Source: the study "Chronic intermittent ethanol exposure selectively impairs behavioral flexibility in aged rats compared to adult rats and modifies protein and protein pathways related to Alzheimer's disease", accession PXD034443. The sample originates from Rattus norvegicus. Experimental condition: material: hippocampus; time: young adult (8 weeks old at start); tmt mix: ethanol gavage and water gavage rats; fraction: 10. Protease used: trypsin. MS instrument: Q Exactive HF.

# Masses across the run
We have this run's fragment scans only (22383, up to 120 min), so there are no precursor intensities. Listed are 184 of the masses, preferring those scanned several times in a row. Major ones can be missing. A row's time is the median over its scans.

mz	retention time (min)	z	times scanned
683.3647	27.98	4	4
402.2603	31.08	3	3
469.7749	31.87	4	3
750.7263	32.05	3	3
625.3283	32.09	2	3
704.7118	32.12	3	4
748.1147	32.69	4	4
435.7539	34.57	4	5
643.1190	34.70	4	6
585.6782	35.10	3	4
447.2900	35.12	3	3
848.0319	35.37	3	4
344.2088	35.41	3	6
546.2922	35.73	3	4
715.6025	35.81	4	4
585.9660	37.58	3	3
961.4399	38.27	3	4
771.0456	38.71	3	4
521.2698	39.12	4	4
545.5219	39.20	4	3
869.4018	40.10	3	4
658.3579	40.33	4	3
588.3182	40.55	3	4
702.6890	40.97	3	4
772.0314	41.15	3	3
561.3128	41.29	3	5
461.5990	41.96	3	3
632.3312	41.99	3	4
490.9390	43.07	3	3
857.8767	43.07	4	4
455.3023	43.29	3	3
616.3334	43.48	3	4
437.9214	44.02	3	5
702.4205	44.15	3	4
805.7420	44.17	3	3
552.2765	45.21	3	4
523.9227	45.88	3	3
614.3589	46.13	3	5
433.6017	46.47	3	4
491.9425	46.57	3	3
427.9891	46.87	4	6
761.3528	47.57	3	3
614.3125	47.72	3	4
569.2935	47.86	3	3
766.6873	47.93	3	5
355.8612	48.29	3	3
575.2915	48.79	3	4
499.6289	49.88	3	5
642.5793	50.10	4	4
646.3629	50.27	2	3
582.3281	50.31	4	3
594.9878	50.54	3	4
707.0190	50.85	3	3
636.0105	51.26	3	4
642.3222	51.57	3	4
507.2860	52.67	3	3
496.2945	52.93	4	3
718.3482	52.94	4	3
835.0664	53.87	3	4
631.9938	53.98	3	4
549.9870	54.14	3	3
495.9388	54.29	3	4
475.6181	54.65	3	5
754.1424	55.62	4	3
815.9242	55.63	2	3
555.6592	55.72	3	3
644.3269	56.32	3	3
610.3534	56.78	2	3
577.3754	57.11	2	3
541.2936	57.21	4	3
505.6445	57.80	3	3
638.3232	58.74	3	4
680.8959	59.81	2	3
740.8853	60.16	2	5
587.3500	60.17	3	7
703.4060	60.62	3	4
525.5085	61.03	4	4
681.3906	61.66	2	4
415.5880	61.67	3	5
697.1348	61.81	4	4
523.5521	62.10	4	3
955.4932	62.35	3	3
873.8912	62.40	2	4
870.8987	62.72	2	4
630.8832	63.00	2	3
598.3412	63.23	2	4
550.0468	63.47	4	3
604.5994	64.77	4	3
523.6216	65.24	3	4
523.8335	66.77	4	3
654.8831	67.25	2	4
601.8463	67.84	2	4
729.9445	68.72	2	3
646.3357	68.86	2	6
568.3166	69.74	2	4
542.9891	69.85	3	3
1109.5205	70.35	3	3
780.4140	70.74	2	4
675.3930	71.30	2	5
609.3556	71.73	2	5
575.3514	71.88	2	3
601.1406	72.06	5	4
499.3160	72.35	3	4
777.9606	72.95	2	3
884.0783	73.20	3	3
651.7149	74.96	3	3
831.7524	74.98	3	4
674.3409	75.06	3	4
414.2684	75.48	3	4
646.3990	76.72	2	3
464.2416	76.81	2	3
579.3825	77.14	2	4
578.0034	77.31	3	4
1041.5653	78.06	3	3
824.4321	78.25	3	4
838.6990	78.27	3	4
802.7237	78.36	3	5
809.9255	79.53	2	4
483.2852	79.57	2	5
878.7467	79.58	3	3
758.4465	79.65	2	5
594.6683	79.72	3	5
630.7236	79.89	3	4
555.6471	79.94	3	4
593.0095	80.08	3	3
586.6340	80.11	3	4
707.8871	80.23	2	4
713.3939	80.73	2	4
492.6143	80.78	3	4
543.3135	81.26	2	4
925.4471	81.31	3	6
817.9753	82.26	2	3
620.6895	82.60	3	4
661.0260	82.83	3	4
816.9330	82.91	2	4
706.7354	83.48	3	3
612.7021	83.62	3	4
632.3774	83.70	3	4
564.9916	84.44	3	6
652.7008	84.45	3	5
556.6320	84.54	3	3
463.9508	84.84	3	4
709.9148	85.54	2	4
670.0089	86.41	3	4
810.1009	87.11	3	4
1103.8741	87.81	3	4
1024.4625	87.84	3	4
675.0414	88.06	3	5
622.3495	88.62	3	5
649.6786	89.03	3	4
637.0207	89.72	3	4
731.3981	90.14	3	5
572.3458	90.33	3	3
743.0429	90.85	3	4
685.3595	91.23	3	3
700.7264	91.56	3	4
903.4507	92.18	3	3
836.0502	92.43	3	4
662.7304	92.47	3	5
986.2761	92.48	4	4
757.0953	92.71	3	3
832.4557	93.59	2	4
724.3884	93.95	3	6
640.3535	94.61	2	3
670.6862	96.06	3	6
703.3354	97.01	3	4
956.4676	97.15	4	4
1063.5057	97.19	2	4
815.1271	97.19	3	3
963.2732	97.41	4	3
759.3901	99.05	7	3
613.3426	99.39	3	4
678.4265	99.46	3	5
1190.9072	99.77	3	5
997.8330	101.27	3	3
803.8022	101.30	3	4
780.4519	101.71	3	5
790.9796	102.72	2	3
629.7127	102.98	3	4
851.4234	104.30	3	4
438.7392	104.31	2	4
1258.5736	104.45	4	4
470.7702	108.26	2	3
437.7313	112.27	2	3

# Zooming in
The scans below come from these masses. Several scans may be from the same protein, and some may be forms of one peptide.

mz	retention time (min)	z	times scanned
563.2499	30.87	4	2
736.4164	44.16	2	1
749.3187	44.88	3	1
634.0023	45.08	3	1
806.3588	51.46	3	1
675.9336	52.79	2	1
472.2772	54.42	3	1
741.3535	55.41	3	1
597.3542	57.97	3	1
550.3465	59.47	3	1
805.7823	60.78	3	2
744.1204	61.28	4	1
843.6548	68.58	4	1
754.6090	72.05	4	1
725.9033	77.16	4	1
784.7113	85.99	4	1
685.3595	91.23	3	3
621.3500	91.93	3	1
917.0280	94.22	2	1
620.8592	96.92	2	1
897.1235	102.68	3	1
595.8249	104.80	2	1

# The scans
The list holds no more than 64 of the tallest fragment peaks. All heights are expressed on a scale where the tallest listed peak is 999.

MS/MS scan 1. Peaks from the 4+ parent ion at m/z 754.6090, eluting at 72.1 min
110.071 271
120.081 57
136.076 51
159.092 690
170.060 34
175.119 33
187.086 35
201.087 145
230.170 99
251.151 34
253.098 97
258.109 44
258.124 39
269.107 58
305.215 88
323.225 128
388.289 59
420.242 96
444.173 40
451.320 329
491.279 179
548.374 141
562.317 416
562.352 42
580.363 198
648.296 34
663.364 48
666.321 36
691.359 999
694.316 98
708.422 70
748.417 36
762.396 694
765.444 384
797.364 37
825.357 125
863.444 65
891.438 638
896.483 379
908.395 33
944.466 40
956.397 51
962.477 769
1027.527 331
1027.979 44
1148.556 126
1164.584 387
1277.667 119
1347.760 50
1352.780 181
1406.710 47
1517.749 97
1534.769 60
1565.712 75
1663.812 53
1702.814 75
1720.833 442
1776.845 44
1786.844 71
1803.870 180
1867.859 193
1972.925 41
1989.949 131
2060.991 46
Best candidate: (+304.21)-DAAEAEAWM(+15.99)GEQELHMMGQEK(+304.21)
Confidence: almost certain, 99%
Protein: Spectrin beta chain, non-erythrocytic 2 (Sptbn2, Q9QWN8)
Peak labels: 110.071: immonium H | 159.092: immonium W | 201.087: internal-AE | 251.151: internal-LH | 258.109: internal-EQ | 258.124: internal-AW | 269.107: internal-HM | 305.215: whole tag | 420.242: b1+ | 444.173: internal-GEQE | 451.320: y1+ | 491.279: b2+ | 562.317: b3+ | 562.352: y2-H2O+ | 580.363: y2+ | 663.364: a4+ | 691.359: b4+ | 708.422: y3+ | 748.417: y4-NH3+ | 762.396: b5+ | 765.444: y4+ | 863.444: a6+ | 891.438: b6+ | 896.483: y5+ | 944.466: b7-H2O+ | 962.477: b7+ | 1027.527: y6+ | 1148.556: b8+ | 1164.584: y7+ | 1277.667: y8+ | 1406.710: y9+ | 1517.749: y10-NH3+ | 1534.769: y10+ | 1663.812: y11+ | 1702.814: y12-H2O+ | 1720.833: y12+ | 1803.870: y13-CH4SO+ | 1867.859: y13+ | 1989.949: y14-CH4SO+ | 2060.991: y15-CH4SO+

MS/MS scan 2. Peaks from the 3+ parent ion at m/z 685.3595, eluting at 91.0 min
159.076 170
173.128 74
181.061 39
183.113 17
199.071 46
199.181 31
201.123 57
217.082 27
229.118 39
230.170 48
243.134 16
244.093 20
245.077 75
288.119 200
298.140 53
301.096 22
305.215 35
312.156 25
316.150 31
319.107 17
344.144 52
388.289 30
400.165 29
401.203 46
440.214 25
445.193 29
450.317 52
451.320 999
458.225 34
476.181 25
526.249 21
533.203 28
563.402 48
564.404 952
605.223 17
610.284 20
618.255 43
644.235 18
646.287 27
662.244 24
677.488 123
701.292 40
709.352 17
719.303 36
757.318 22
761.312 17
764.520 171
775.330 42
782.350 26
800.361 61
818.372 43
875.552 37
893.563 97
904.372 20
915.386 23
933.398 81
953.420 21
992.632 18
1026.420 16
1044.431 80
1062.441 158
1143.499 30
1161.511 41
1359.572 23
Best candidate: SAELGC(+57.02)TVDEVESLIK(+304.21)
Confidence: almost certain, 99%
Protein: Spectrin beta chain, non-erythrocytic 2 (Sptbn2, Q9QWN8)
Peak labels: 159.076: b2+ | 173.128: internal-TV-CO | 183.113: internal-TV-H2O | 199.071: internal-ES-H2O | 201.123: internal-TV | 217.082: internal-ES | 229.118: internal-EV | 243.134: internal-EL | 245.077: internal-DE | 288.119: b3+ | 298.140: internal-TVD-H2O | 301.096: internal-GC(+57.02)T-H2O | 305.215: whole tag | 316.150: internal-TVD | 319.107: internal-GC(+57.02)T | 344.144: internal-VDE | 401.203: b4+ | 440.214: b5-H2O+ | 445.193: internal-TVDE | 451.320: y1+ | 458.225: b5+ | 476.181: internal-C(+57.02)TVD | 564.404: y2+ | 618.255: b6+ | 677.488: y3+ | 701.292: b7-H2O+ | 719.303: b7+ | 764.520: y4+ | 800.361: b8-H2O+ | 818.372: b8+ | 875.552: y5-H2O+ | 893.563: y5+ | 915.386: b9-H2O+ | 933.398: b9+ | 992.632: y6+ | 1044.431: b10-H2O+ | 1062.441: b10+ | 1143.499: b11-H2O+ | 1161.511: b11+ | 1359.572: b13-H2O+

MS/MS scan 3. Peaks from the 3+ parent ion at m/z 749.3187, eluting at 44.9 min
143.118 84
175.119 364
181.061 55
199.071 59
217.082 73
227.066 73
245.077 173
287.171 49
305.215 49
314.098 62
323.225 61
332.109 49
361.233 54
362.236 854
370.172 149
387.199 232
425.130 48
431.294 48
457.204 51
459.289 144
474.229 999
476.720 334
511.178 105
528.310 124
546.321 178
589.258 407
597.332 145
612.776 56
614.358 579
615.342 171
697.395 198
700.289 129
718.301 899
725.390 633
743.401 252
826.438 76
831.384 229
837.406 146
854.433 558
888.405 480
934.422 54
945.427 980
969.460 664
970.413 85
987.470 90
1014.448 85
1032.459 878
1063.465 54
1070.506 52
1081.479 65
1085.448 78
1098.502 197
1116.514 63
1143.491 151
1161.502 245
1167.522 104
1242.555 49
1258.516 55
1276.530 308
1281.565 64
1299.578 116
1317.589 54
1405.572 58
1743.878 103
Best candidate: (+304.21)-GPSS(+79.97)QEDESGGIEDSPDR
Confidence: highly likely, 95%
Protein: Isoform L of Band 4.1-like protein 1 (Epb41l1, Q9WTP0-2) (or a close relative)
Peak labels: 175.119: y1+ | 199.071: internal-ES-H2O | 217.082: internal-ES | 227.066: internal-ED-H2O | 245.077: internal-ED | 305.215: whole tag | 314.098: internal-DES-H2O | 332.109: internal-DES | 362.236: b1+ | 370.172: y3-NH3+ | 387.199: y3+ | 431.294: a2+ | 457.204: y4-NH3+ | 459.289: b2+ | 474.229: y4+ | 528.310: b3-H2O+ | 546.321: b3+ | 589.258: y5+ | 615.342: b4-H3PO4+ | 700.289: y6-H2O+ | 718.301: y6+ | 743.401: b5-H3PO4+ | 831.384: y7+ | 888.405: y8+ | 945.427: y9+ | 970.413: b6+ | 987.470: b7-H3PO4+ | 1014.448: y10-H2O+ | 1032.459: y10+ | 1085.448: b7+ | 1116.514: b8-H3PO4+ | 1143.491: y11-H2O+ | 1161.502: y11+ | 1258.516: y12-H2O+ | 1276.530: y12+ | 1317.589: b11-H3PO4+ | 1405.572: y13+

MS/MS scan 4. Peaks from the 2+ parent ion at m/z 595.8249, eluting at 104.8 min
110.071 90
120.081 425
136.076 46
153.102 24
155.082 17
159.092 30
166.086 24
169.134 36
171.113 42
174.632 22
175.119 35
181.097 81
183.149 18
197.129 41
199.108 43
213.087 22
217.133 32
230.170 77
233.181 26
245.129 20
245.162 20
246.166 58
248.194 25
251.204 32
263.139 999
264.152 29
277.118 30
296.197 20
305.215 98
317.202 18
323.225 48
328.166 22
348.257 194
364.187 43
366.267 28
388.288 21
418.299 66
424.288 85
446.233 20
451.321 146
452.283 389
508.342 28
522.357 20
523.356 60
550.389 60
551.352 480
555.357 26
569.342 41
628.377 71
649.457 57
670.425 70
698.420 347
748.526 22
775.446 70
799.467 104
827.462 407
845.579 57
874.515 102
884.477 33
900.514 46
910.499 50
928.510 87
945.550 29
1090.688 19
Best candidate: (+304.21)-FVFETPF
Confidence: almost certain, 98%
Protein: Dedicator of cytokinesis 10 (Dock10, A0A8I6G204)
Peak labels: 120.081: immonium F | 166.086: y1+ | 171.113: internal-TP-CO | 181.097: internal-TP-H2O | 199.108: internal-TP | 245.129: y2-H2O+ | 263.139: y2+ | 277.118: internal-FE | 305.215: whole tag | 364.187: y3+ | 424.288: a1+ | 452.283: b1+ | 523.356: a2+ | 551.352: b2+ | 670.425: a3+ | 698.420: b3+ | 799.467: a4+ | 827.462: b4+ | 900.514: a5+ | 910.499: b5-H2O+ | 928.510: b5+

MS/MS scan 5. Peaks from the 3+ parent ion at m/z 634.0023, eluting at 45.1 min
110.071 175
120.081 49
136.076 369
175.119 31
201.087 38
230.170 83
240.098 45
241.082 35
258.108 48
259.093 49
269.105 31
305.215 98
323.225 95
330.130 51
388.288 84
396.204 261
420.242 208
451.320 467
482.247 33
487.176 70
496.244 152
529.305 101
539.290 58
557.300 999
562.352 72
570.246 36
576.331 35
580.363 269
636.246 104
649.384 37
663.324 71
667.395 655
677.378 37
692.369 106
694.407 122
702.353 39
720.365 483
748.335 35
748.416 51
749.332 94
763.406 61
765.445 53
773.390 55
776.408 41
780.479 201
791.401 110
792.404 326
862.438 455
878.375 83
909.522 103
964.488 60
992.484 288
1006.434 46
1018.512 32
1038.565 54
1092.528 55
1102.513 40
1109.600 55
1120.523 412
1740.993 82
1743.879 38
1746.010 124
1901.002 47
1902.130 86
Best candidate: (+304.21)-N(+0.98)HYAAEEISEK(+304.21)
Confidence: almost certain, 99%
Protein: Spectrin beta chain, non-erythrocytic 2 (Sptbn2, Q9QWN8)
Peak labels: 110.071: immonium H | 136.076: immonium Y | 201.087: internal-AE | 241.082: internal-EE-H2O | 259.093: internal-EE | 305.215: whole tag | 330.130: internal-AEE | 396.204: b4++ | 420.242: b1+ | 451.320: y1+ | 496.244: b6++ | 529.305: a2+ | 539.290: b2-H2O+ | 557.300: b2+ | 562.352: y2-H2O+ | 580.363: y2+ | 649.384: y3-H2O+ | 667.395: y3+ | 692.369: a3+ | 702.353: b3-H2O+ | 720.365: b3+ | 763.406: a4+ | 773.390: b4-H2O+ | 780.479: y4+ | 791.401: b4+ | 862.438: b5+ | 909.522: y5+ | 1038.565: y6+ | 1092.528: a7+ | 1102.513: b7-H2O+ | 1109.600: y7+ | 1120.523: b7+

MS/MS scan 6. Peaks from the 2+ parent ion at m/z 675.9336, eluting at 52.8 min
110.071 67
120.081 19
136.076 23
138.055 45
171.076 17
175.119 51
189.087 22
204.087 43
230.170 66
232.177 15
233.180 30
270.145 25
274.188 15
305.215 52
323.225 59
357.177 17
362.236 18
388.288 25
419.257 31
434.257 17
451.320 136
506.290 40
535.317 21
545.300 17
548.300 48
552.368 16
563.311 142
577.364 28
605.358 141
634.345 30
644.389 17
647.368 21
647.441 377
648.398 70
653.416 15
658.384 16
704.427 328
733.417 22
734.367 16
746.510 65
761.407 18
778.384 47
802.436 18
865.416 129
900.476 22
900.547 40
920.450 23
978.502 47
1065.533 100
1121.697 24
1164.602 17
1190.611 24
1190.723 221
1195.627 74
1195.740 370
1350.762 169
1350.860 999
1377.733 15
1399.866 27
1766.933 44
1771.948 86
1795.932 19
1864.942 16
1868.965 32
Best candidate: (+304.21)-GGSVVPVK(+304.21)
Confidence: almost certain, 99%
Protein: Glucosidase, alpha; neutral C (Ganc, D4A7G5)
Peak labels: 305.215: whole tag | 362.236: b1+ | 419.257: b2+ | 451.320: y1+ | 506.290: b3+ | 577.364: a4+ | 605.358: b4+ | 647.441: y3+ | 704.427: b5+ | 746.510: y4+ | 900.547: b7+ | 1350.860: precursor+

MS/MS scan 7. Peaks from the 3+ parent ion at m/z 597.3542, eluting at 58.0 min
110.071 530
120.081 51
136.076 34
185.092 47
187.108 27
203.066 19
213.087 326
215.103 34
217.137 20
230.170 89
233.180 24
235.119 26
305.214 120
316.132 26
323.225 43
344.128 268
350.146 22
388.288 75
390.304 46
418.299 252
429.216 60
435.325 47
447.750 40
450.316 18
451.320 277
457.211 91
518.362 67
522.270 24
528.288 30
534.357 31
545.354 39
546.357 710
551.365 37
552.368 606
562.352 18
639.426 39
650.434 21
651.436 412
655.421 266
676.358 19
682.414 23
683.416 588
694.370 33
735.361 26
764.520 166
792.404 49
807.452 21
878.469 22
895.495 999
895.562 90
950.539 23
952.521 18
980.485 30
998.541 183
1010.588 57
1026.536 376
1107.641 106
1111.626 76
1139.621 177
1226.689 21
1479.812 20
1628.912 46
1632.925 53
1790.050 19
Best candidate: (+304.21)-LQHPDMLVTK(+304.21)
Confidence: almost certain, 99%
Protein: Isoform L of Band 4.1-like protein 1 (Epb41l1, Q9WTP0-2) (or a close relative)
Peak labels: 110.071: immonium H | 185.092: internal-PD-CO | 213.087: internal-PD | 235.119: internal-HP | 305.214: whole tag | 344.128: internal-PDM | 350.146: internal-HPD | 390.304: a1+ | 418.299: b1+ | 451.320: y1+ | 457.211: internal-PDML | 518.362: a2+ | 534.357: y2-H2O+ | 546.357: b2+ | 552.368: y2+ | 651.436: y3+ | 655.421: a3+ | 683.416: b3+ | 764.520: y4+ | 878.469: b5-NH3+ | 895.495: b5+ | 895.562: y5+ | 998.541: a6+ | 1010.588: y6+ | 1026.536: b6+ | 1107.641: y7+ | 1111.626: a7+ | 1139.621: b7+ | 1226.689: y8-H2O+ | 1790.050: precursor+

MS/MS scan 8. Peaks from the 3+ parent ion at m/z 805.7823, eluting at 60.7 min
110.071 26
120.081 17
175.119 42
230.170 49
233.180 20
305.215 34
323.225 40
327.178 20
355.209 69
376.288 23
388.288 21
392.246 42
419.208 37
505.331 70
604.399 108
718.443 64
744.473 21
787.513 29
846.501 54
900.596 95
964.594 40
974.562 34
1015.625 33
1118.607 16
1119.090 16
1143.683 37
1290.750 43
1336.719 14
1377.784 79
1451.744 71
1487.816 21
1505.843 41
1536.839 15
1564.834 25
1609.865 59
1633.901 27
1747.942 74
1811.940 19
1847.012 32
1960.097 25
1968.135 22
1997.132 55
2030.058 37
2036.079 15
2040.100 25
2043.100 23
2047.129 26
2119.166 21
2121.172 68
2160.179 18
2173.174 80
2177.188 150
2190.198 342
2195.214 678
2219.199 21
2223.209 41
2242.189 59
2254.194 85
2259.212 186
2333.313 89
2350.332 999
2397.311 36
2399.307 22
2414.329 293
Best candidate: (+304.21)-SLVNQQSFQDIK(+304.21)PM(+15.99)R
Confidence: highly likely, 85%
Runners-up: (+304.21)-SLVNQQSFQDIK(+304.21)P(+15.99)MR [less likely, 5%]
Protein: Ras-related protein Rap-2 (Rap2c, A6JMT3)
Peak labels for the leading candidate: 120.081: immonium F | 175.119: y1+ | 305.215: whole tag | 355.209: y3-CH4SO+ | 392.246: b1+ | 419.208: y3+ | 505.331: b2+ | 604.399: b3+ | 718.443: b4+ | 787.513: y4-CH4SO+ | 846.501: b5+ | 900.596: y5-CH4SO+ | 964.594: y5+ | 974.562: b6+ | 1015.625: y6-CH4SO+ | 1143.683: y7-CH4SO+ | 1290.750: y8-CH4SO+ | 1336.719: b9+ | 1377.784: y9-CH4SO+ | 1451.744: b10+ | 1505.843: y10-CH4SO+ | 1536.839: a11+ | 1564.834: b11+ | 1633.901: y11-CH4SO+ | 1747.942: y12-CH4SO+ | 1811.940: y12+ | 1847.012: y13-CH4SO+ | 1960.097: y14-CH4SO+ | 1997.132: b12+ | 2223.209: b14-H2O+

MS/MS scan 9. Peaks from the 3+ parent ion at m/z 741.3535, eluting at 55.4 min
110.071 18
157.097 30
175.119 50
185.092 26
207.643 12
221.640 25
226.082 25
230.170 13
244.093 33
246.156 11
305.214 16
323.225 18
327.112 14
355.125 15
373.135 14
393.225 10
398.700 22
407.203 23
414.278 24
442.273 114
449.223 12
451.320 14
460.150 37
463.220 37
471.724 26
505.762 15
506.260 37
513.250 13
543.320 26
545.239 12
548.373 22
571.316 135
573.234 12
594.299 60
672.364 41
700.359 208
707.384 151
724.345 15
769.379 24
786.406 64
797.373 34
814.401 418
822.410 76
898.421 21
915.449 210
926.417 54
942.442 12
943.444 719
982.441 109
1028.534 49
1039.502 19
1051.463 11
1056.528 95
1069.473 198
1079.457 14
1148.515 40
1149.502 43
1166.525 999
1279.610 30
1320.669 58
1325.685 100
Best candidate: (+304.21)-HEENEIPSC(+57.02)DLSNFAR
Confidence: almost certain, 99%
Protein: Teneurin transmembrane protein 4 (Tenm4, A0ABK0LJN5)
Peak labels: 110.071: immonium H | 157.097: internal-PS-CO | 175.119: y1+ | 185.092: internal-PS | 221.640: b1++ | 226.082: internal-EN-H2O | 244.093: internal-EN | 246.156: y2+ | 305.214: whole tag | 355.125: internal-EEN-H2O | 373.135: internal-EEN | 393.225: y3+ | 398.700: b4-H2O++ | 414.278: a1+ | 442.273: b1+ | 460.150: internal-PSC(+57.02)D | 463.220: b5-H2O++ | 543.320: a2+ | 571.316: b2+ | 573.234: internal-PSC(+57.02)DL | 594.299: y5+ | 672.364: a3+ | 700.359: b3+ | 707.384: y6+ | 786.406: a4+ | 797.373: b4-NH3+ | 814.401: b4+ | 822.410: y7+ | 915.449: a5+ | 926.417: b5-NH3+ | 943.444: b5+ | 982.441: y8+ | 1028.534: a6+ | 1039.502: b6-NH3+ | 1051.463: y9-H2O+ | 1056.528: b6+ | 1069.473: y9+ | 1148.515: y10-H2O+ | 1149.502: y10-NH3+ | 1166.525: y10+ | 1279.610: y11+

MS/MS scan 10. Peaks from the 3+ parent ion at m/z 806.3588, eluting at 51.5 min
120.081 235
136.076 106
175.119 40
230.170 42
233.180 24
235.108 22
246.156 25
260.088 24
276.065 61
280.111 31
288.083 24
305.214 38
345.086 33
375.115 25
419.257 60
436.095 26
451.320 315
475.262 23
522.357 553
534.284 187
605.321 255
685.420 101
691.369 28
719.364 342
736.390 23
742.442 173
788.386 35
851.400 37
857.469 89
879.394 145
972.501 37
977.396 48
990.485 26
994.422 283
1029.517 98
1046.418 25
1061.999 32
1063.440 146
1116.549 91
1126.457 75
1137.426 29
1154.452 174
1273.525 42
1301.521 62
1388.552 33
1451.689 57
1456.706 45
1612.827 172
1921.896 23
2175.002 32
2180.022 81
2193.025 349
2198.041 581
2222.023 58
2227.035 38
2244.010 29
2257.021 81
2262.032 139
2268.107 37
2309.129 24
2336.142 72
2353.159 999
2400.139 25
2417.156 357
Best candidate: (+304.21)-NDANC(+57.02)DC(+57.02)FSGDDGYAK(+304.21)
Confidence: almost certain, 99%
Protein: Teneurin transmembrane protein 4 (Tenm4, A0ABK0LJN5)
Peak labels: 120.081: immonium F | 136.076: immonium Y | 235.108: internal-FS | 260.088: internal-SGD | 276.065: internal-C(+57.02)D | 288.083: internal-GDD | 305.214: whole tag | 375.115: internal-SGDD | 419.257: b1+ | 436.095: internal-C(+57.02)DC(+57.02) | 451.320: y1+ | 522.357: y2+ | 534.284: b2+ | 605.321: b3+ | 685.420: y3+ | 691.369: a4+ | 719.364: b4+ | 742.442: y4+ | 851.400: a5+ | 857.469: y5+ | 879.394: b5+ | 972.501: y6+ | 977.396: b6-NH3+ | 994.422: b6+ | 1029.517: y7+ | 1116.549: y8+ | 1126.457: a7+ | 1137.426: b7-NH3+ | 1154.452: b7+ | 1273.525: a8+ | 1301.521: b8+ | 1388.552: b9+

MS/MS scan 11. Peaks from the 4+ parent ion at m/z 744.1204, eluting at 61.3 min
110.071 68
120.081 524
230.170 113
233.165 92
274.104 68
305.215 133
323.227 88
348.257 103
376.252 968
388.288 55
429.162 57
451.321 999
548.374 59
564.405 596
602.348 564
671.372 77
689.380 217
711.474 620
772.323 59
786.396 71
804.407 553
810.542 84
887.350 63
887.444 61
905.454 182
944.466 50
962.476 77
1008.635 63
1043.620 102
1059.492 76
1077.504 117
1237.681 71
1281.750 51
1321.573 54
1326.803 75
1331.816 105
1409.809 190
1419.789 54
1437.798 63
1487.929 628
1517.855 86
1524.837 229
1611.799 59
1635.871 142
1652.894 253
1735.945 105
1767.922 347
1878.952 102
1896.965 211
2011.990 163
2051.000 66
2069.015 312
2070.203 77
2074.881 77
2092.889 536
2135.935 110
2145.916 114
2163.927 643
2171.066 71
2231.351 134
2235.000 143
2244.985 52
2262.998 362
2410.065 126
Best candidate: (+304.21)-APESDTGDEDQDQERDAVFLK(+304.21)
Confidence: almost certain, 99%
Protein: Isoform L of Band 4.1-like protein 1 (Epb41l1, Q9WTP0-2) (or a close relative)
Peak labels: 120.081: immonium F | 274.104: internal-DTG | 305.215: whole tag | 348.257: a1+ | 376.252: b1+ | 429.162: internal-PESD | 451.321: y1+ | 564.405: y2+ | 602.348: b3+ | 671.372: b4-H2O+ | 689.380: b4+ | 711.474: y3+ | 786.396: b5-H2O+ | 804.407: b5+ | 810.542: y4+ | 887.444: b6-H2O+ | 905.454: b6+ | 944.466: b7-H2O+ | 962.476: b7+ | 1059.492: b8-H2O+ | 1077.504: b8+ | 1281.750: y8+ | 1321.573: b10+ | 1409.809: y9+ | 1524.837: y10+ | 1635.871: y11-NH3+ | 1652.894: y11+ | 1767.922: y12+ | 1878.952: y13-H2O+ | 1896.965: y13+ | 2011.990: y14+ | 2051.000: y15-H2O+ | 2069.015: y15+ | 2074.881: b16-H2O+ | 2092.889: b16+ | 2135.935: a17+ | 2145.916: b17-H2O+ | 2163.927: b17+ | 2235.000: a18+ | 2244.985: b18-H2O+ | 2262.998: b18+ | 2410.065: b19+

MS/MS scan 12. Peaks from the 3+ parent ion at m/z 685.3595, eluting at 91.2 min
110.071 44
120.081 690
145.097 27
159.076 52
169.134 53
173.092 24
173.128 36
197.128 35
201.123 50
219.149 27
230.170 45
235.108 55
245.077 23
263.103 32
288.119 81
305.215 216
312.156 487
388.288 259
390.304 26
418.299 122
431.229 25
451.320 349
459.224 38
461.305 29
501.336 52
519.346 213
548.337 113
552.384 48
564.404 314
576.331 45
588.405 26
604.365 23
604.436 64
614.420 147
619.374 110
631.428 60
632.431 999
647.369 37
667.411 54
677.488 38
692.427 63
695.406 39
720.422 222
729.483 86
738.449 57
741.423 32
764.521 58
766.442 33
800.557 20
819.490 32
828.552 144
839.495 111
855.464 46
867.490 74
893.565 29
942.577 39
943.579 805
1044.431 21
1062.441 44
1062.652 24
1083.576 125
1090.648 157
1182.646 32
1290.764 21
The same precursor as scan 2 and at about the same time. The peaks in common include scan 2's b2+, b3+, b10+, y1+, y2+, y3+, y4+ and y5+.
Best candidate: SAELGC(+57.02)TVDEVESLIK(+304.21)
Confidence: highly likely, 90%
Protein: Spectrin beta chain, non-erythrocytic 2 (Sptbn2, Q9QWN8)
Peak labels: 159.076: b2+ | 288.119: b3+ | 305.215: whole tag | 451.320: y1+ | 564.404: y2+ | 677.488: y3+ | 764.521: y4+ | 893.565: y5+ | 1044.431: b10-H2O+ | 1062.441: b10+

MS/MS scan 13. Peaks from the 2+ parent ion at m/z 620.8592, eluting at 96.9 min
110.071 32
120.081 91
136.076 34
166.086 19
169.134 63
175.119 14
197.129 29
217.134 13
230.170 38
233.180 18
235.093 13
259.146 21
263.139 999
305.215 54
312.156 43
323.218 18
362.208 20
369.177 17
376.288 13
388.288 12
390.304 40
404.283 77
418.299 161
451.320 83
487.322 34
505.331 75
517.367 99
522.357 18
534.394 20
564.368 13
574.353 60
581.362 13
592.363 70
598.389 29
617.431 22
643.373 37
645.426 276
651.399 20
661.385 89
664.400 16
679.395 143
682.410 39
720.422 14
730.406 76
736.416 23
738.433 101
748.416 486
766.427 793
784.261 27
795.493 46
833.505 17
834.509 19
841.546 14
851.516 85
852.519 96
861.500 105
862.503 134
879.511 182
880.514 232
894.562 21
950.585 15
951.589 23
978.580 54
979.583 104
Best candidate: (+304.21)-LSSSSIVPF
Confidence: almost certain, 99%
Protein: Teneurin transmembrane protein 4 (Tenm4, A0ABK0LJN5)
Peak labels: 120.081: immonium F | 166.086: y1+ | 169.134: internal-VP-CO | 197.129: internal-VP | 263.139: y2+ | 305.215: whole tag | 362.208: y3+ | 390.304: a1+ | 418.299: b1+ | 487.322: b2-H2O+ | 505.331: b2+ | 564.368: a3+ | 574.353: b3-H2O+ | 592.363: b3+ | 651.399: a4+ | 661.385: b4-H2O+ | 679.395: b4+ | 738.433: a5+ | 748.416: b5-H2O+ | 766.427: b5+ | 851.516: a6+ | 861.500: b6-H2O+ | 879.511: b6+ | 950.585: a7+ | 978.580: b7+

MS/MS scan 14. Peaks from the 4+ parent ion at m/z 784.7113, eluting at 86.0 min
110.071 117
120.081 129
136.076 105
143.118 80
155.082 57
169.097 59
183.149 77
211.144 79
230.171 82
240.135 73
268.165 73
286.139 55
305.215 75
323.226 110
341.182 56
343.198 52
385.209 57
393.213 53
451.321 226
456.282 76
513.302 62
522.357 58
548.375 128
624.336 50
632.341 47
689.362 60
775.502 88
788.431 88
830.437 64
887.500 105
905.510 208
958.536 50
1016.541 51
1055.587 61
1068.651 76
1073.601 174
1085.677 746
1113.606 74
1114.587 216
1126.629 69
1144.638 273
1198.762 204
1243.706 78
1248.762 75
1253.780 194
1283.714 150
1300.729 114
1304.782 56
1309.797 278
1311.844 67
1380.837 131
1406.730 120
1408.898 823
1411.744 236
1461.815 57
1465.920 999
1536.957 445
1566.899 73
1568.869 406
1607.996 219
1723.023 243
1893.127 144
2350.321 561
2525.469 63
Best candidate: LTAGLGPPPTPAAVGLDAAGPLLPGRPQVK(+304.21)
Confidence: almost certain, 99%
Protein: Carboxypeptidase D (Cpd, Q9JHW1)
Peak labels: 155.082: internal-GP | 169.097: internal-PA | 183.149: internal-PL-CO | 211.144: internal-PL | 240.135: internal-PAA | 268.165: b3-H2O+ | 286.139: internal-GLD | 305.215: whole tag | 341.182: internal-TPAA | 343.198: b4+ | 385.209: internal-VGLD | 393.213: internal-PPPT | 451.321: y1+ | 456.282: b5+ | 513.302: b6+ | 775.502: y4+ | 887.500: b10-H2O+ | 905.510: b10+ | 1055.587: b12-H2O+ | 1068.651: y7-NH3+ | 1073.601: b12+ | 1085.677: y7+ | 1126.629: b13-H2O+ | 1144.638: b13+ | 1198.762: y8+ | 1243.706: b14+ | 1300.729: b15+ | 1311.844: y9+ | 1408.898: y10+ | 1465.920: y11+ | 1536.957: y12+ | 1607.996: y13+ | 1723.023: y14+ | 1893.127: y16+

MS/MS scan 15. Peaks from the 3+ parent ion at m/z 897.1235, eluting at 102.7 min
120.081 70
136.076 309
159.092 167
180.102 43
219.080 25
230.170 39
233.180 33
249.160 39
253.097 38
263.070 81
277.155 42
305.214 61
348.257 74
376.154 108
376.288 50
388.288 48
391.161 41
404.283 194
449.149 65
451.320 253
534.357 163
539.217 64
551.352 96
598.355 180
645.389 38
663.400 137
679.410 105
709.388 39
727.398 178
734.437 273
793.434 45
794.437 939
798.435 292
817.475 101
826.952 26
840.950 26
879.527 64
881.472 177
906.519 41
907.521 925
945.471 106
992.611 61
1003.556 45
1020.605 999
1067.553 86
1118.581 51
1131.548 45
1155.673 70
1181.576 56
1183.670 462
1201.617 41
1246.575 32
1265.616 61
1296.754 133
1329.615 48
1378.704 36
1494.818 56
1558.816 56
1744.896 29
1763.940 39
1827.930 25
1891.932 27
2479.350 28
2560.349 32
Best candidate: (+304.21)-VFQDLLYLMDWM(+31.99)AEM(+15.99)K(+304.21)
Confidence: highly likely, 90%
Protein: Spectrin beta chain, non-erythrocytic 2 (Sptbn2, Q9QWN8)
Peak labels: 120.081: immonium F | 136.076: immonium Y | 159.092: immonium W | 249.160: internal-LY-CO | 277.155: internal-LY | 305.214: whole tag | 376.288: a1+ | 391.161: internal-FQD | 404.283: b1+ | 451.320: y1+ | 534.357: y2-CH4SO+ | 551.352: b2+ | 598.355: y2+ | 663.400: y3-CH4SO+ | 679.410: b3+ | 709.388: y3-H2O+ | 727.398: y3+ | 734.437: y4-CH4SO+ | 794.437: b4+ | 798.435: y4+ | 879.527: a5+ | 907.521: b5+ | 992.611: a6+ | 1020.605: b6+ | 1155.673: a7+ | 1183.670: b7+ | 1296.754: b8+ | 1329.615: y8-CH4SO+ | 1891.932: b12+

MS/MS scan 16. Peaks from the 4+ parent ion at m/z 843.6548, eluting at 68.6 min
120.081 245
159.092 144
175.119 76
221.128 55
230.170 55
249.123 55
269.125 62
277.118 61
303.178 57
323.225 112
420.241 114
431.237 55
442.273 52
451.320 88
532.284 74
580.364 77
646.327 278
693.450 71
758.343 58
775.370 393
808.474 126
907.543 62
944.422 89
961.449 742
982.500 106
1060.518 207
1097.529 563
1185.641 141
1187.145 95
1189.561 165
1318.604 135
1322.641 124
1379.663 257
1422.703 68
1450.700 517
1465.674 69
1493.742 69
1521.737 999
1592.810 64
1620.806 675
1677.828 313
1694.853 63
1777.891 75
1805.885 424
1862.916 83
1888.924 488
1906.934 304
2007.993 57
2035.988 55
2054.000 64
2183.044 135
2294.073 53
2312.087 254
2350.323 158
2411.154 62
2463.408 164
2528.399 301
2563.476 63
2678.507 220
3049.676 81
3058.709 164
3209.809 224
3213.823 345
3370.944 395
Best candidate: (+304.21)-DHGRPDDPQGAAVGQTFEEVWENTQQR
Confidence: almost certain, 99%
Protein: Isoform L of Band 4.1-like protein 1 (Epb41l1, Q9WTP0-2) (or a close relative)
Peak labels: 120.081: immonium F | 159.092: immonium W | 175.119: y1+ | 221.128: internal-TF-CO | 249.123: internal-TF | 277.118: internal-FE | 303.178: y2+ | 420.241: b1+ | 431.237: y3+ | 532.284: y4+ | 646.327: y5+ | 758.343: y6-NH3+ | 775.370: y6+ | 944.422: y7-NH3+ | 961.449: y7+ | 982.500: b6+ | 1060.518: y8+ | 1097.529: b7+ | 1189.561: y9+ | 1318.604: y10+ | 1322.641: b9+ | 1379.663: b10+ | 1422.703: a11+ | 1450.700: b11+ | 1465.674: y11+ | 1493.742: a12+ | 1521.737: b12+ | 1592.810: a13+ | 1620.806: b13+ | 1677.828: b14+ | 1777.891: a15+ | 1805.885: b15+ | 1888.924: b16-H2O+ | 1906.934: b16+ | 2035.988: b17-H2O+ | 2054.000: b17+ | 2183.044: b18+ | 2294.073: b19-H2O+ | 2312.087: b19+ | 2411.154: b20+

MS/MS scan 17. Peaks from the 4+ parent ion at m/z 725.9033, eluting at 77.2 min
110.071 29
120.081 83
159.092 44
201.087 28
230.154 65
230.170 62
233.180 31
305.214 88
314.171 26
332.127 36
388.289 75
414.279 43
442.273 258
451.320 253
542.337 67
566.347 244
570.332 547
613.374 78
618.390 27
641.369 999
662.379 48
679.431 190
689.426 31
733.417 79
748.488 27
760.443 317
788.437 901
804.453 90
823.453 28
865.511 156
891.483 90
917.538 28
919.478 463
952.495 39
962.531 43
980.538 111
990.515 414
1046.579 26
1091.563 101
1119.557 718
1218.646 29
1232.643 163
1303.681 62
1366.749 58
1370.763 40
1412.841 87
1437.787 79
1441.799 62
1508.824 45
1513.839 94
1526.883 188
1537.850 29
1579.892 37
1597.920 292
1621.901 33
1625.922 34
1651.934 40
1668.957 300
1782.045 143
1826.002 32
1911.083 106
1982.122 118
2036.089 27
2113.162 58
Best candidate: (+304.21)-HQAFMAELAANK(+304.21)DWLDK(+304.21)
Confidence: almost certain, 99%
Protein: Spectrin beta chain, non-erythrocytic 2 (Sptbn2, Q9QWN8)
Peak labels: 110.071: immonium H | 120.081: immonium F | 159.092: immonium W | 201.087: internal-AE | 305.214: whole tag | 314.171: internal-AEL | 332.127: internal-MAE | 414.279: a1+ | 442.273: b1+ | 451.320: y1+ | 542.337: a2+ | 566.347: y2+ | 570.332: b2+ | 613.374: a3+ | 618.390: internal-ANK(+304.21) | 641.369: b3+ | 662.379: internal-NK(+304.21)D | 679.431: y3+ | 689.426: internal-AANK(+304.21) | 733.417: internal-ANK(+304.21)D | 760.443: a4+ | 788.437: b4+ | 865.511: y4+ | 891.483: a5+ | 919.478: b5+ | 962.531: y5-H2O+ | 980.538: y5+ | 990.515: b6+ | 1091.563: a7+ | 1119.557: b7+ | 1232.643: b8+ | 1303.681: b9+ | 1412.841: y6+ | 1526.883: y7+ | 1597.920: y8+ | 1651.934: y9-NH3+ | 1668.957: y9+ | 1782.045: y10+ | 1911.083: y11+ | 1982.122: y12+ | 2036.089: b13+ | 2113.162: y13+

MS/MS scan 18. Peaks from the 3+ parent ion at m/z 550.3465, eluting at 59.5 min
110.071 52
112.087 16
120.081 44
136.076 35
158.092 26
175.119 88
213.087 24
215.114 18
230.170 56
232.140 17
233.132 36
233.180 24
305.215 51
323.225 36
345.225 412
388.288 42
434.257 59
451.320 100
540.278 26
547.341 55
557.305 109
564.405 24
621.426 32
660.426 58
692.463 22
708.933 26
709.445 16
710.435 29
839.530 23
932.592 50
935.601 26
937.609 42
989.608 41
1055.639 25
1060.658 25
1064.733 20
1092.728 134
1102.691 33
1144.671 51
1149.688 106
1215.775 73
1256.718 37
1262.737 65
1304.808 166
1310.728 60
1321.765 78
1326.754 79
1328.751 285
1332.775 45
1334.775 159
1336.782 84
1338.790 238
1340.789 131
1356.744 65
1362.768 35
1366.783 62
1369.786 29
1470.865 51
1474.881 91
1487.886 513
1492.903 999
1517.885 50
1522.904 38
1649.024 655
Best candidate: (+304.21)-ELLK(+304.21)PDLGR
Confidence: almost certain, 99%
Protein: RCG36779 (rCG_36779, A6JSG8)
Peak labels: 112.087: immonium R-NH3 | 158.092: y1-NH3+ | 175.119: y1+ | 215.114: y2-NH3+ | 232.140: y2+ | 305.215: whole tag | 345.225: y3+ | 434.257: b1+ | 540.278: y5-NH3+ | 547.341: b2+ | 557.305: y5+ | 660.426: b3+ | 709.445: b7++ | 989.608: y6+ | 1064.733: a4+ | 1092.728: b4+ | 1102.691: y7+ | 1215.775: y8+ | 1304.808: b6+ | 1649.024: precursor+

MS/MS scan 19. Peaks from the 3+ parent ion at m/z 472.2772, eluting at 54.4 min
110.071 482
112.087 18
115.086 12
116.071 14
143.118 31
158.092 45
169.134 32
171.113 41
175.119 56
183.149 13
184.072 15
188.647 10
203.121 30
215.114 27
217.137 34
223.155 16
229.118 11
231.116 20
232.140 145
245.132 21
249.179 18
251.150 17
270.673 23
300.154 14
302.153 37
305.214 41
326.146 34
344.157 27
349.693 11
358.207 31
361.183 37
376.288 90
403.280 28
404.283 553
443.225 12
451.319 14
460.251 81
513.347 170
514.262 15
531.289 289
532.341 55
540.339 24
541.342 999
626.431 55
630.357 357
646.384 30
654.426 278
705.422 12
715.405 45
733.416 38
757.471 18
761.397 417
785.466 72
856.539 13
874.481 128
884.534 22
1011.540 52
Best candidate: (+304.21)-VHLMVAVEGR
Confidence: almost certain, 99%
Protein: Teneurin transmembrane protein 4 (Tenm4, A0ABK0LJN5)
Peak labels: 110.071: immonium H | 112.087: immonium R-NH3 | 143.118: internal-VA-CO | 158.092: y1-NH3+ | 171.113: internal-VA | 175.119: y1+ | 203.121: internal-MV-CO | 215.114: y2-NH3+ | 217.137: internal-LM-CO | 223.155: internal-HL-CO | 229.118: internal-VE | 231.116: internal-MV | 232.140: y2+ | 245.132: internal-LM | 251.150: internal-HL | 300.154: internal-AVE | 302.153: internal-MVA | 305.214: whole tag | 344.157: y3-NH3+ | 361.183: y3+ | 376.288: a1+ | 404.283: b1+ | 443.225: y4-NH3+ | 460.251: y4+ | 513.347: a2+ | 514.262: y5-NH3+ | 531.289: y5+ | 541.342: b2+ | 626.431: a3+ | 630.357: y6+ | 654.426: b3+ | 757.471: a4+ | 761.397: y7+ | 785.466: b4+ | 856.539: a5+ | 874.481: y8+ | 884.534: b5+ | 1011.540: y9+

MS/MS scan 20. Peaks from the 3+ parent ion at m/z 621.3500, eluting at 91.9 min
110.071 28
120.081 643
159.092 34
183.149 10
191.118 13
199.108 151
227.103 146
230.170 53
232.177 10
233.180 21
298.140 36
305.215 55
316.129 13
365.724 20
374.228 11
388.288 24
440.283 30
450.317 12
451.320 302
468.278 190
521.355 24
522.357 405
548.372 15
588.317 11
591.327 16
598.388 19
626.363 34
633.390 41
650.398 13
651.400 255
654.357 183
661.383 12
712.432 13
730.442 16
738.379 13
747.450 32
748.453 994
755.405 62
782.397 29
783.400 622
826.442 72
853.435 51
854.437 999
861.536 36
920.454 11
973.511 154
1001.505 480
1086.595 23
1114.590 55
Best candidate: (+304.21)-YWEAFLPEAK(+304.21)
Confidence: almost certain, 99%
Protein: Sorting nexin-2 (Snx2, F7ENB2)
Peak labels: 120.081: immonium F | 159.092: immonium W | 199.108: internal-PE-CO | 227.103: internal-PE | 298.140: internal-PEA | 305.215: whole tag | 316.129: internal-WE | 365.724: y4-H2O++ | 440.283: a1+ | 451.320: y1+ | 468.278: b1+ | 522.357: y2+ | 626.363: a2+ | 633.390: y3-H2O+ | 651.400: y3+ | 654.357: b2+ | 730.442: y4-H2O+ | 748.453: y4+ | 755.405: a3+ | 783.400: b3+ | 826.442: a4+ | 854.437: b4+ | 861.536: y5+ | 973.511: a5+ | 1001.505: b5+ | 1086.595: a6+ | 1114.590: b6+

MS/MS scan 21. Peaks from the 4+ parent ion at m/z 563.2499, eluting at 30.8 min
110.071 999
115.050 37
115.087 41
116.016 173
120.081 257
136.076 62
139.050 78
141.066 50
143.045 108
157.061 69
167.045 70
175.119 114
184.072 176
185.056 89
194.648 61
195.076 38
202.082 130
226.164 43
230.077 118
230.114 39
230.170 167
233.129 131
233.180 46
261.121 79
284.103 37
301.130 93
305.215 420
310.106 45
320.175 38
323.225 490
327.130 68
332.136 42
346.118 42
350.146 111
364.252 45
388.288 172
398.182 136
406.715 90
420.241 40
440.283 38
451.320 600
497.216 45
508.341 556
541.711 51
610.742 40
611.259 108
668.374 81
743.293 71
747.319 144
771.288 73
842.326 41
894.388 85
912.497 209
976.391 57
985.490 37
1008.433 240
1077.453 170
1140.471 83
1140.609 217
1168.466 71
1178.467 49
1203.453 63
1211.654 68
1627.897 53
Best candidate: NDPYHPDHFNC(+57.02)ANC(+57.02)GK(+304.21)
Confidence: more likely than not, 80%
Protein: LIM and senescent cell antigen-like-containing domain protein (RGD1560732_predicted, A6K3T2), if the peptide is right
Peak labels: 110.071: immonium H | 120.081: immonium F | 136.076: immonium Y | 202.082: a2+ | 226.164: y1++ | 230.077: b2+ | 305.215: whole tag | 310.106: b3-NH3+ | 327.130: b3+ | 346.118: internal-NC(+57.02)A | 350.146: internal-HPD | 398.182: internal-PYH | 451.320: y1+ | 497.216: internal-PDHF | 508.341: y2+ | 610.742: b10-NH3++ | 611.259: internal-PDHFN | 668.374: y3+ | 747.319: internal-PYHPDH | 771.288: internal-PDHFNC(+57.02) | 976.391: b8+

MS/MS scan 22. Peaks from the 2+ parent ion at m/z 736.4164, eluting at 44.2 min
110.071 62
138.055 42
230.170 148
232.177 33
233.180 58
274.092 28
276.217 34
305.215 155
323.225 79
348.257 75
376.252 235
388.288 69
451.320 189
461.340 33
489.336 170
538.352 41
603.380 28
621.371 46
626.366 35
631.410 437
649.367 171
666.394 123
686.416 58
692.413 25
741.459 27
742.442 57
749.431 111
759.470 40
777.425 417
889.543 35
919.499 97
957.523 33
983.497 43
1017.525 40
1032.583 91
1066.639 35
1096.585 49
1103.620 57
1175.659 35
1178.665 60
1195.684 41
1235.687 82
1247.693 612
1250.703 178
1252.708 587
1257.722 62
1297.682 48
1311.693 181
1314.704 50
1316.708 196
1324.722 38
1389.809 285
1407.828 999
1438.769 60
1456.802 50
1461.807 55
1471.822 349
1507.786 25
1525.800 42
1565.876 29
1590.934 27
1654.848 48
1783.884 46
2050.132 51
Best candidate: (+304.21)-ALC(+57.02)QPM(+15.99)K(+304.21)
Confidence: almost certain, 99%
Protein: Spectrin beta chain, non-erythrocytic 2 (Sptbn2, Q9QWN8)
Peak labels: 305.215: whole tag | 348.257: a1+ | 376.252: b1+ | 451.320: y1+ | 461.340: a2+ | 489.336: b2+ | 621.371: a3+ | 631.410: y3-CH4SO+ | 649.367: b3+ | 749.431: a4+ | 759.470: y4-CH4SO+ | 777.425: b4+ | 919.499: y5-CH4SO+ | 983.497: y5+ | 1032.583: y6-CH4SO+ | 1096.585: y6+ | 1471.822: precursor+

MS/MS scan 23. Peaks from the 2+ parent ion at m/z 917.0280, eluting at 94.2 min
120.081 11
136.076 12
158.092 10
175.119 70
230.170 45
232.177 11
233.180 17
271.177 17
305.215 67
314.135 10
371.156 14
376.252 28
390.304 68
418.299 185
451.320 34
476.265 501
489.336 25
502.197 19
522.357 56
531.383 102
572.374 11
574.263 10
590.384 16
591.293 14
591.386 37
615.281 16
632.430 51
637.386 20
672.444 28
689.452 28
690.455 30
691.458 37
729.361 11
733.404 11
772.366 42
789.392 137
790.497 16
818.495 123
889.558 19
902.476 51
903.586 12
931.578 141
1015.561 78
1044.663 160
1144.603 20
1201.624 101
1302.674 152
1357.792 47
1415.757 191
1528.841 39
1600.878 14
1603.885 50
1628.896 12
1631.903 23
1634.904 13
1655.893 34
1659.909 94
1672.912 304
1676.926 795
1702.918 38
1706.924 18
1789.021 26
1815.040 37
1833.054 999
Best candidate: (+304.21)-LLTGELLPTDGMIR
Confidence: almost certain, 99%
Protein: ATP binding cassette subfamily F member 2 (Abcf2, A0A096MIV5)
Peak labels: 158.092: y1-NH3+ | 175.119: y1+ | 271.177: y2-NH3+ | 305.215: whole tag | 314.135: internal-PTD | 371.156: internal-PTDG | 390.304: a1+ | 418.299: b1+ | 476.265: y4+ | 502.197: internal-PTDGM | 531.383: b2+ | 574.263: y5-NH3+ | 591.293: y5+ | 615.281: internal-PTDGMI | 632.430: b3+ | 689.452: b4+ | 772.366: y7-NH3+ | 789.392: y7+ | 790.497: a5+ | 818.495: b5+ | 902.476: y8+ | 903.586: a6+ | 931.578: b6+ | 1015.561: y9+ | 1044.663: b7+ | 1144.603: y10+ | 1201.624: y11+ | 1302.674: y12+ | 1357.792: b10+ | 1415.757: y13+ | 1833.054: precursor+

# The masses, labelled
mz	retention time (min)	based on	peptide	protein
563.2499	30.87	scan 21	NDPYHPDHFNC(+57.02)ANC(+57.02)GK(+304.21) (uncertain)	LIM and senescent cell antigen-like-containing domain protein (A6K3T2), if the peptide is right
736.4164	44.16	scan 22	(+304.21)-ALC(+57.02)QPM(+15.99)K(+304.21)	Sptbn2
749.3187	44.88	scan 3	(+304.21)-GPSS(+79.97)QEDESGGIEDSPDR	Epb41l1 (or a close relative)
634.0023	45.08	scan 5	(+304.21)-N(+0.98)HYAAEEISEK(+304.21)	Sptbn2
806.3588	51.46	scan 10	(+304.21)-NDANC(+57.02)DC(+57.02)FSGDDGYAK(+304.21)	Tenm4
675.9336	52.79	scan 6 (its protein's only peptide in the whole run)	(+304.21)-GGSVVPVK(+304.21)	Ganc (rests on one peptide)
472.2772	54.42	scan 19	(+304.21)-VHLMVAVEGR	Tenm4
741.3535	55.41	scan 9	(+304.21)-HEENEIPSC(+57.02)DLSNFAR	Tenm4
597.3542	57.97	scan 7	(+304.21)-LQHPDMLVTK(+304.21)	Epb41l1 (or a close relative)
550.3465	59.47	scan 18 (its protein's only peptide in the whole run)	(+304.21)-ELLK(+304.21)PDLGR	RCG36779 (A6JSG8) (rests on one peptide)
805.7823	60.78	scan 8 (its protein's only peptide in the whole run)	(+304.21)-SLVNQQSFQDIK(+304.21)PM(+15.99)R (site uncertain)	Rap2c (rests on one peptide)
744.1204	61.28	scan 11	(+304.21)-APESDTGDEDQDQERDAVFLK(+304.21)	Epb41l1 (or a close relative)
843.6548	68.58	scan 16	(+304.21)-DHGRPDDPQGAAVGQTFEEVWENTQQR	Epb41l1 (or a close relative)
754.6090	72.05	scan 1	(+304.21)-DAAEAEAWM(+15.99)GEQELHMMGQEK(+304.21)	Sptbn2
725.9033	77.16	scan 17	(+304.21)-HQAFMAELAANK(+304.21)DWLDK(+304.21)	Sptbn2
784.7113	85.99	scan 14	LTAGLGPPPTPAAVGLDAAGPLLPGRPQVK(+304.21)	Cpd
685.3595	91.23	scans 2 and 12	SAELGC(+57.02)TVDEVESLIK(+304.21)	Sptbn2
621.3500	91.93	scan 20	(+304.21)-YWEAFLPEAK(+304.21)	Snx2
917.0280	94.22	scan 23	(+304.21)-LLTGELLPTDGMIR	Abcf2
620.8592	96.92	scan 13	(+304.21)-LSSSSIVPF	Tenm4
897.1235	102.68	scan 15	(+304.21)-VFQDLLYLMDWM(+31.99)AEM(+15.99)K(+304.21)	Sptbn2
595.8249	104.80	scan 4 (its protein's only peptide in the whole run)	(+304.21)-FVFETPF	Dock10 (rests on one peptide)

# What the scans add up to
- Scans 1, 2, 5, 12, 15, 17 and 22: 6 peptides of Spectrin beta chain, non-erythrocytic 2 (Sptbn2, Q9QWN8). These scans cover residues 536-551, 1319-1335, 1472-1478, 1596-1616, 1977-1987 and 2038-2053 of its 2388 residues.
- Scans 3, 7, 11 and 16: 4 peptides of Isoform L of Band 4.1-like protein 1 (Epb41l1, Q9WTP0-2). These scans cover residues 859-885, 1247-1267, 1335-1352 and 1521-1530 of its 1551 residues. Each could also come from a close relative.
- Scans 9, 10, 13 and 19: 4 peptides of Teneurin transmembrane protein 4 (Tenm4, A0ABK0LJN5). These scans cover residues 1098-1113, 1186-1195, 1612-1627 and 2534-2542 of its 2864 residues.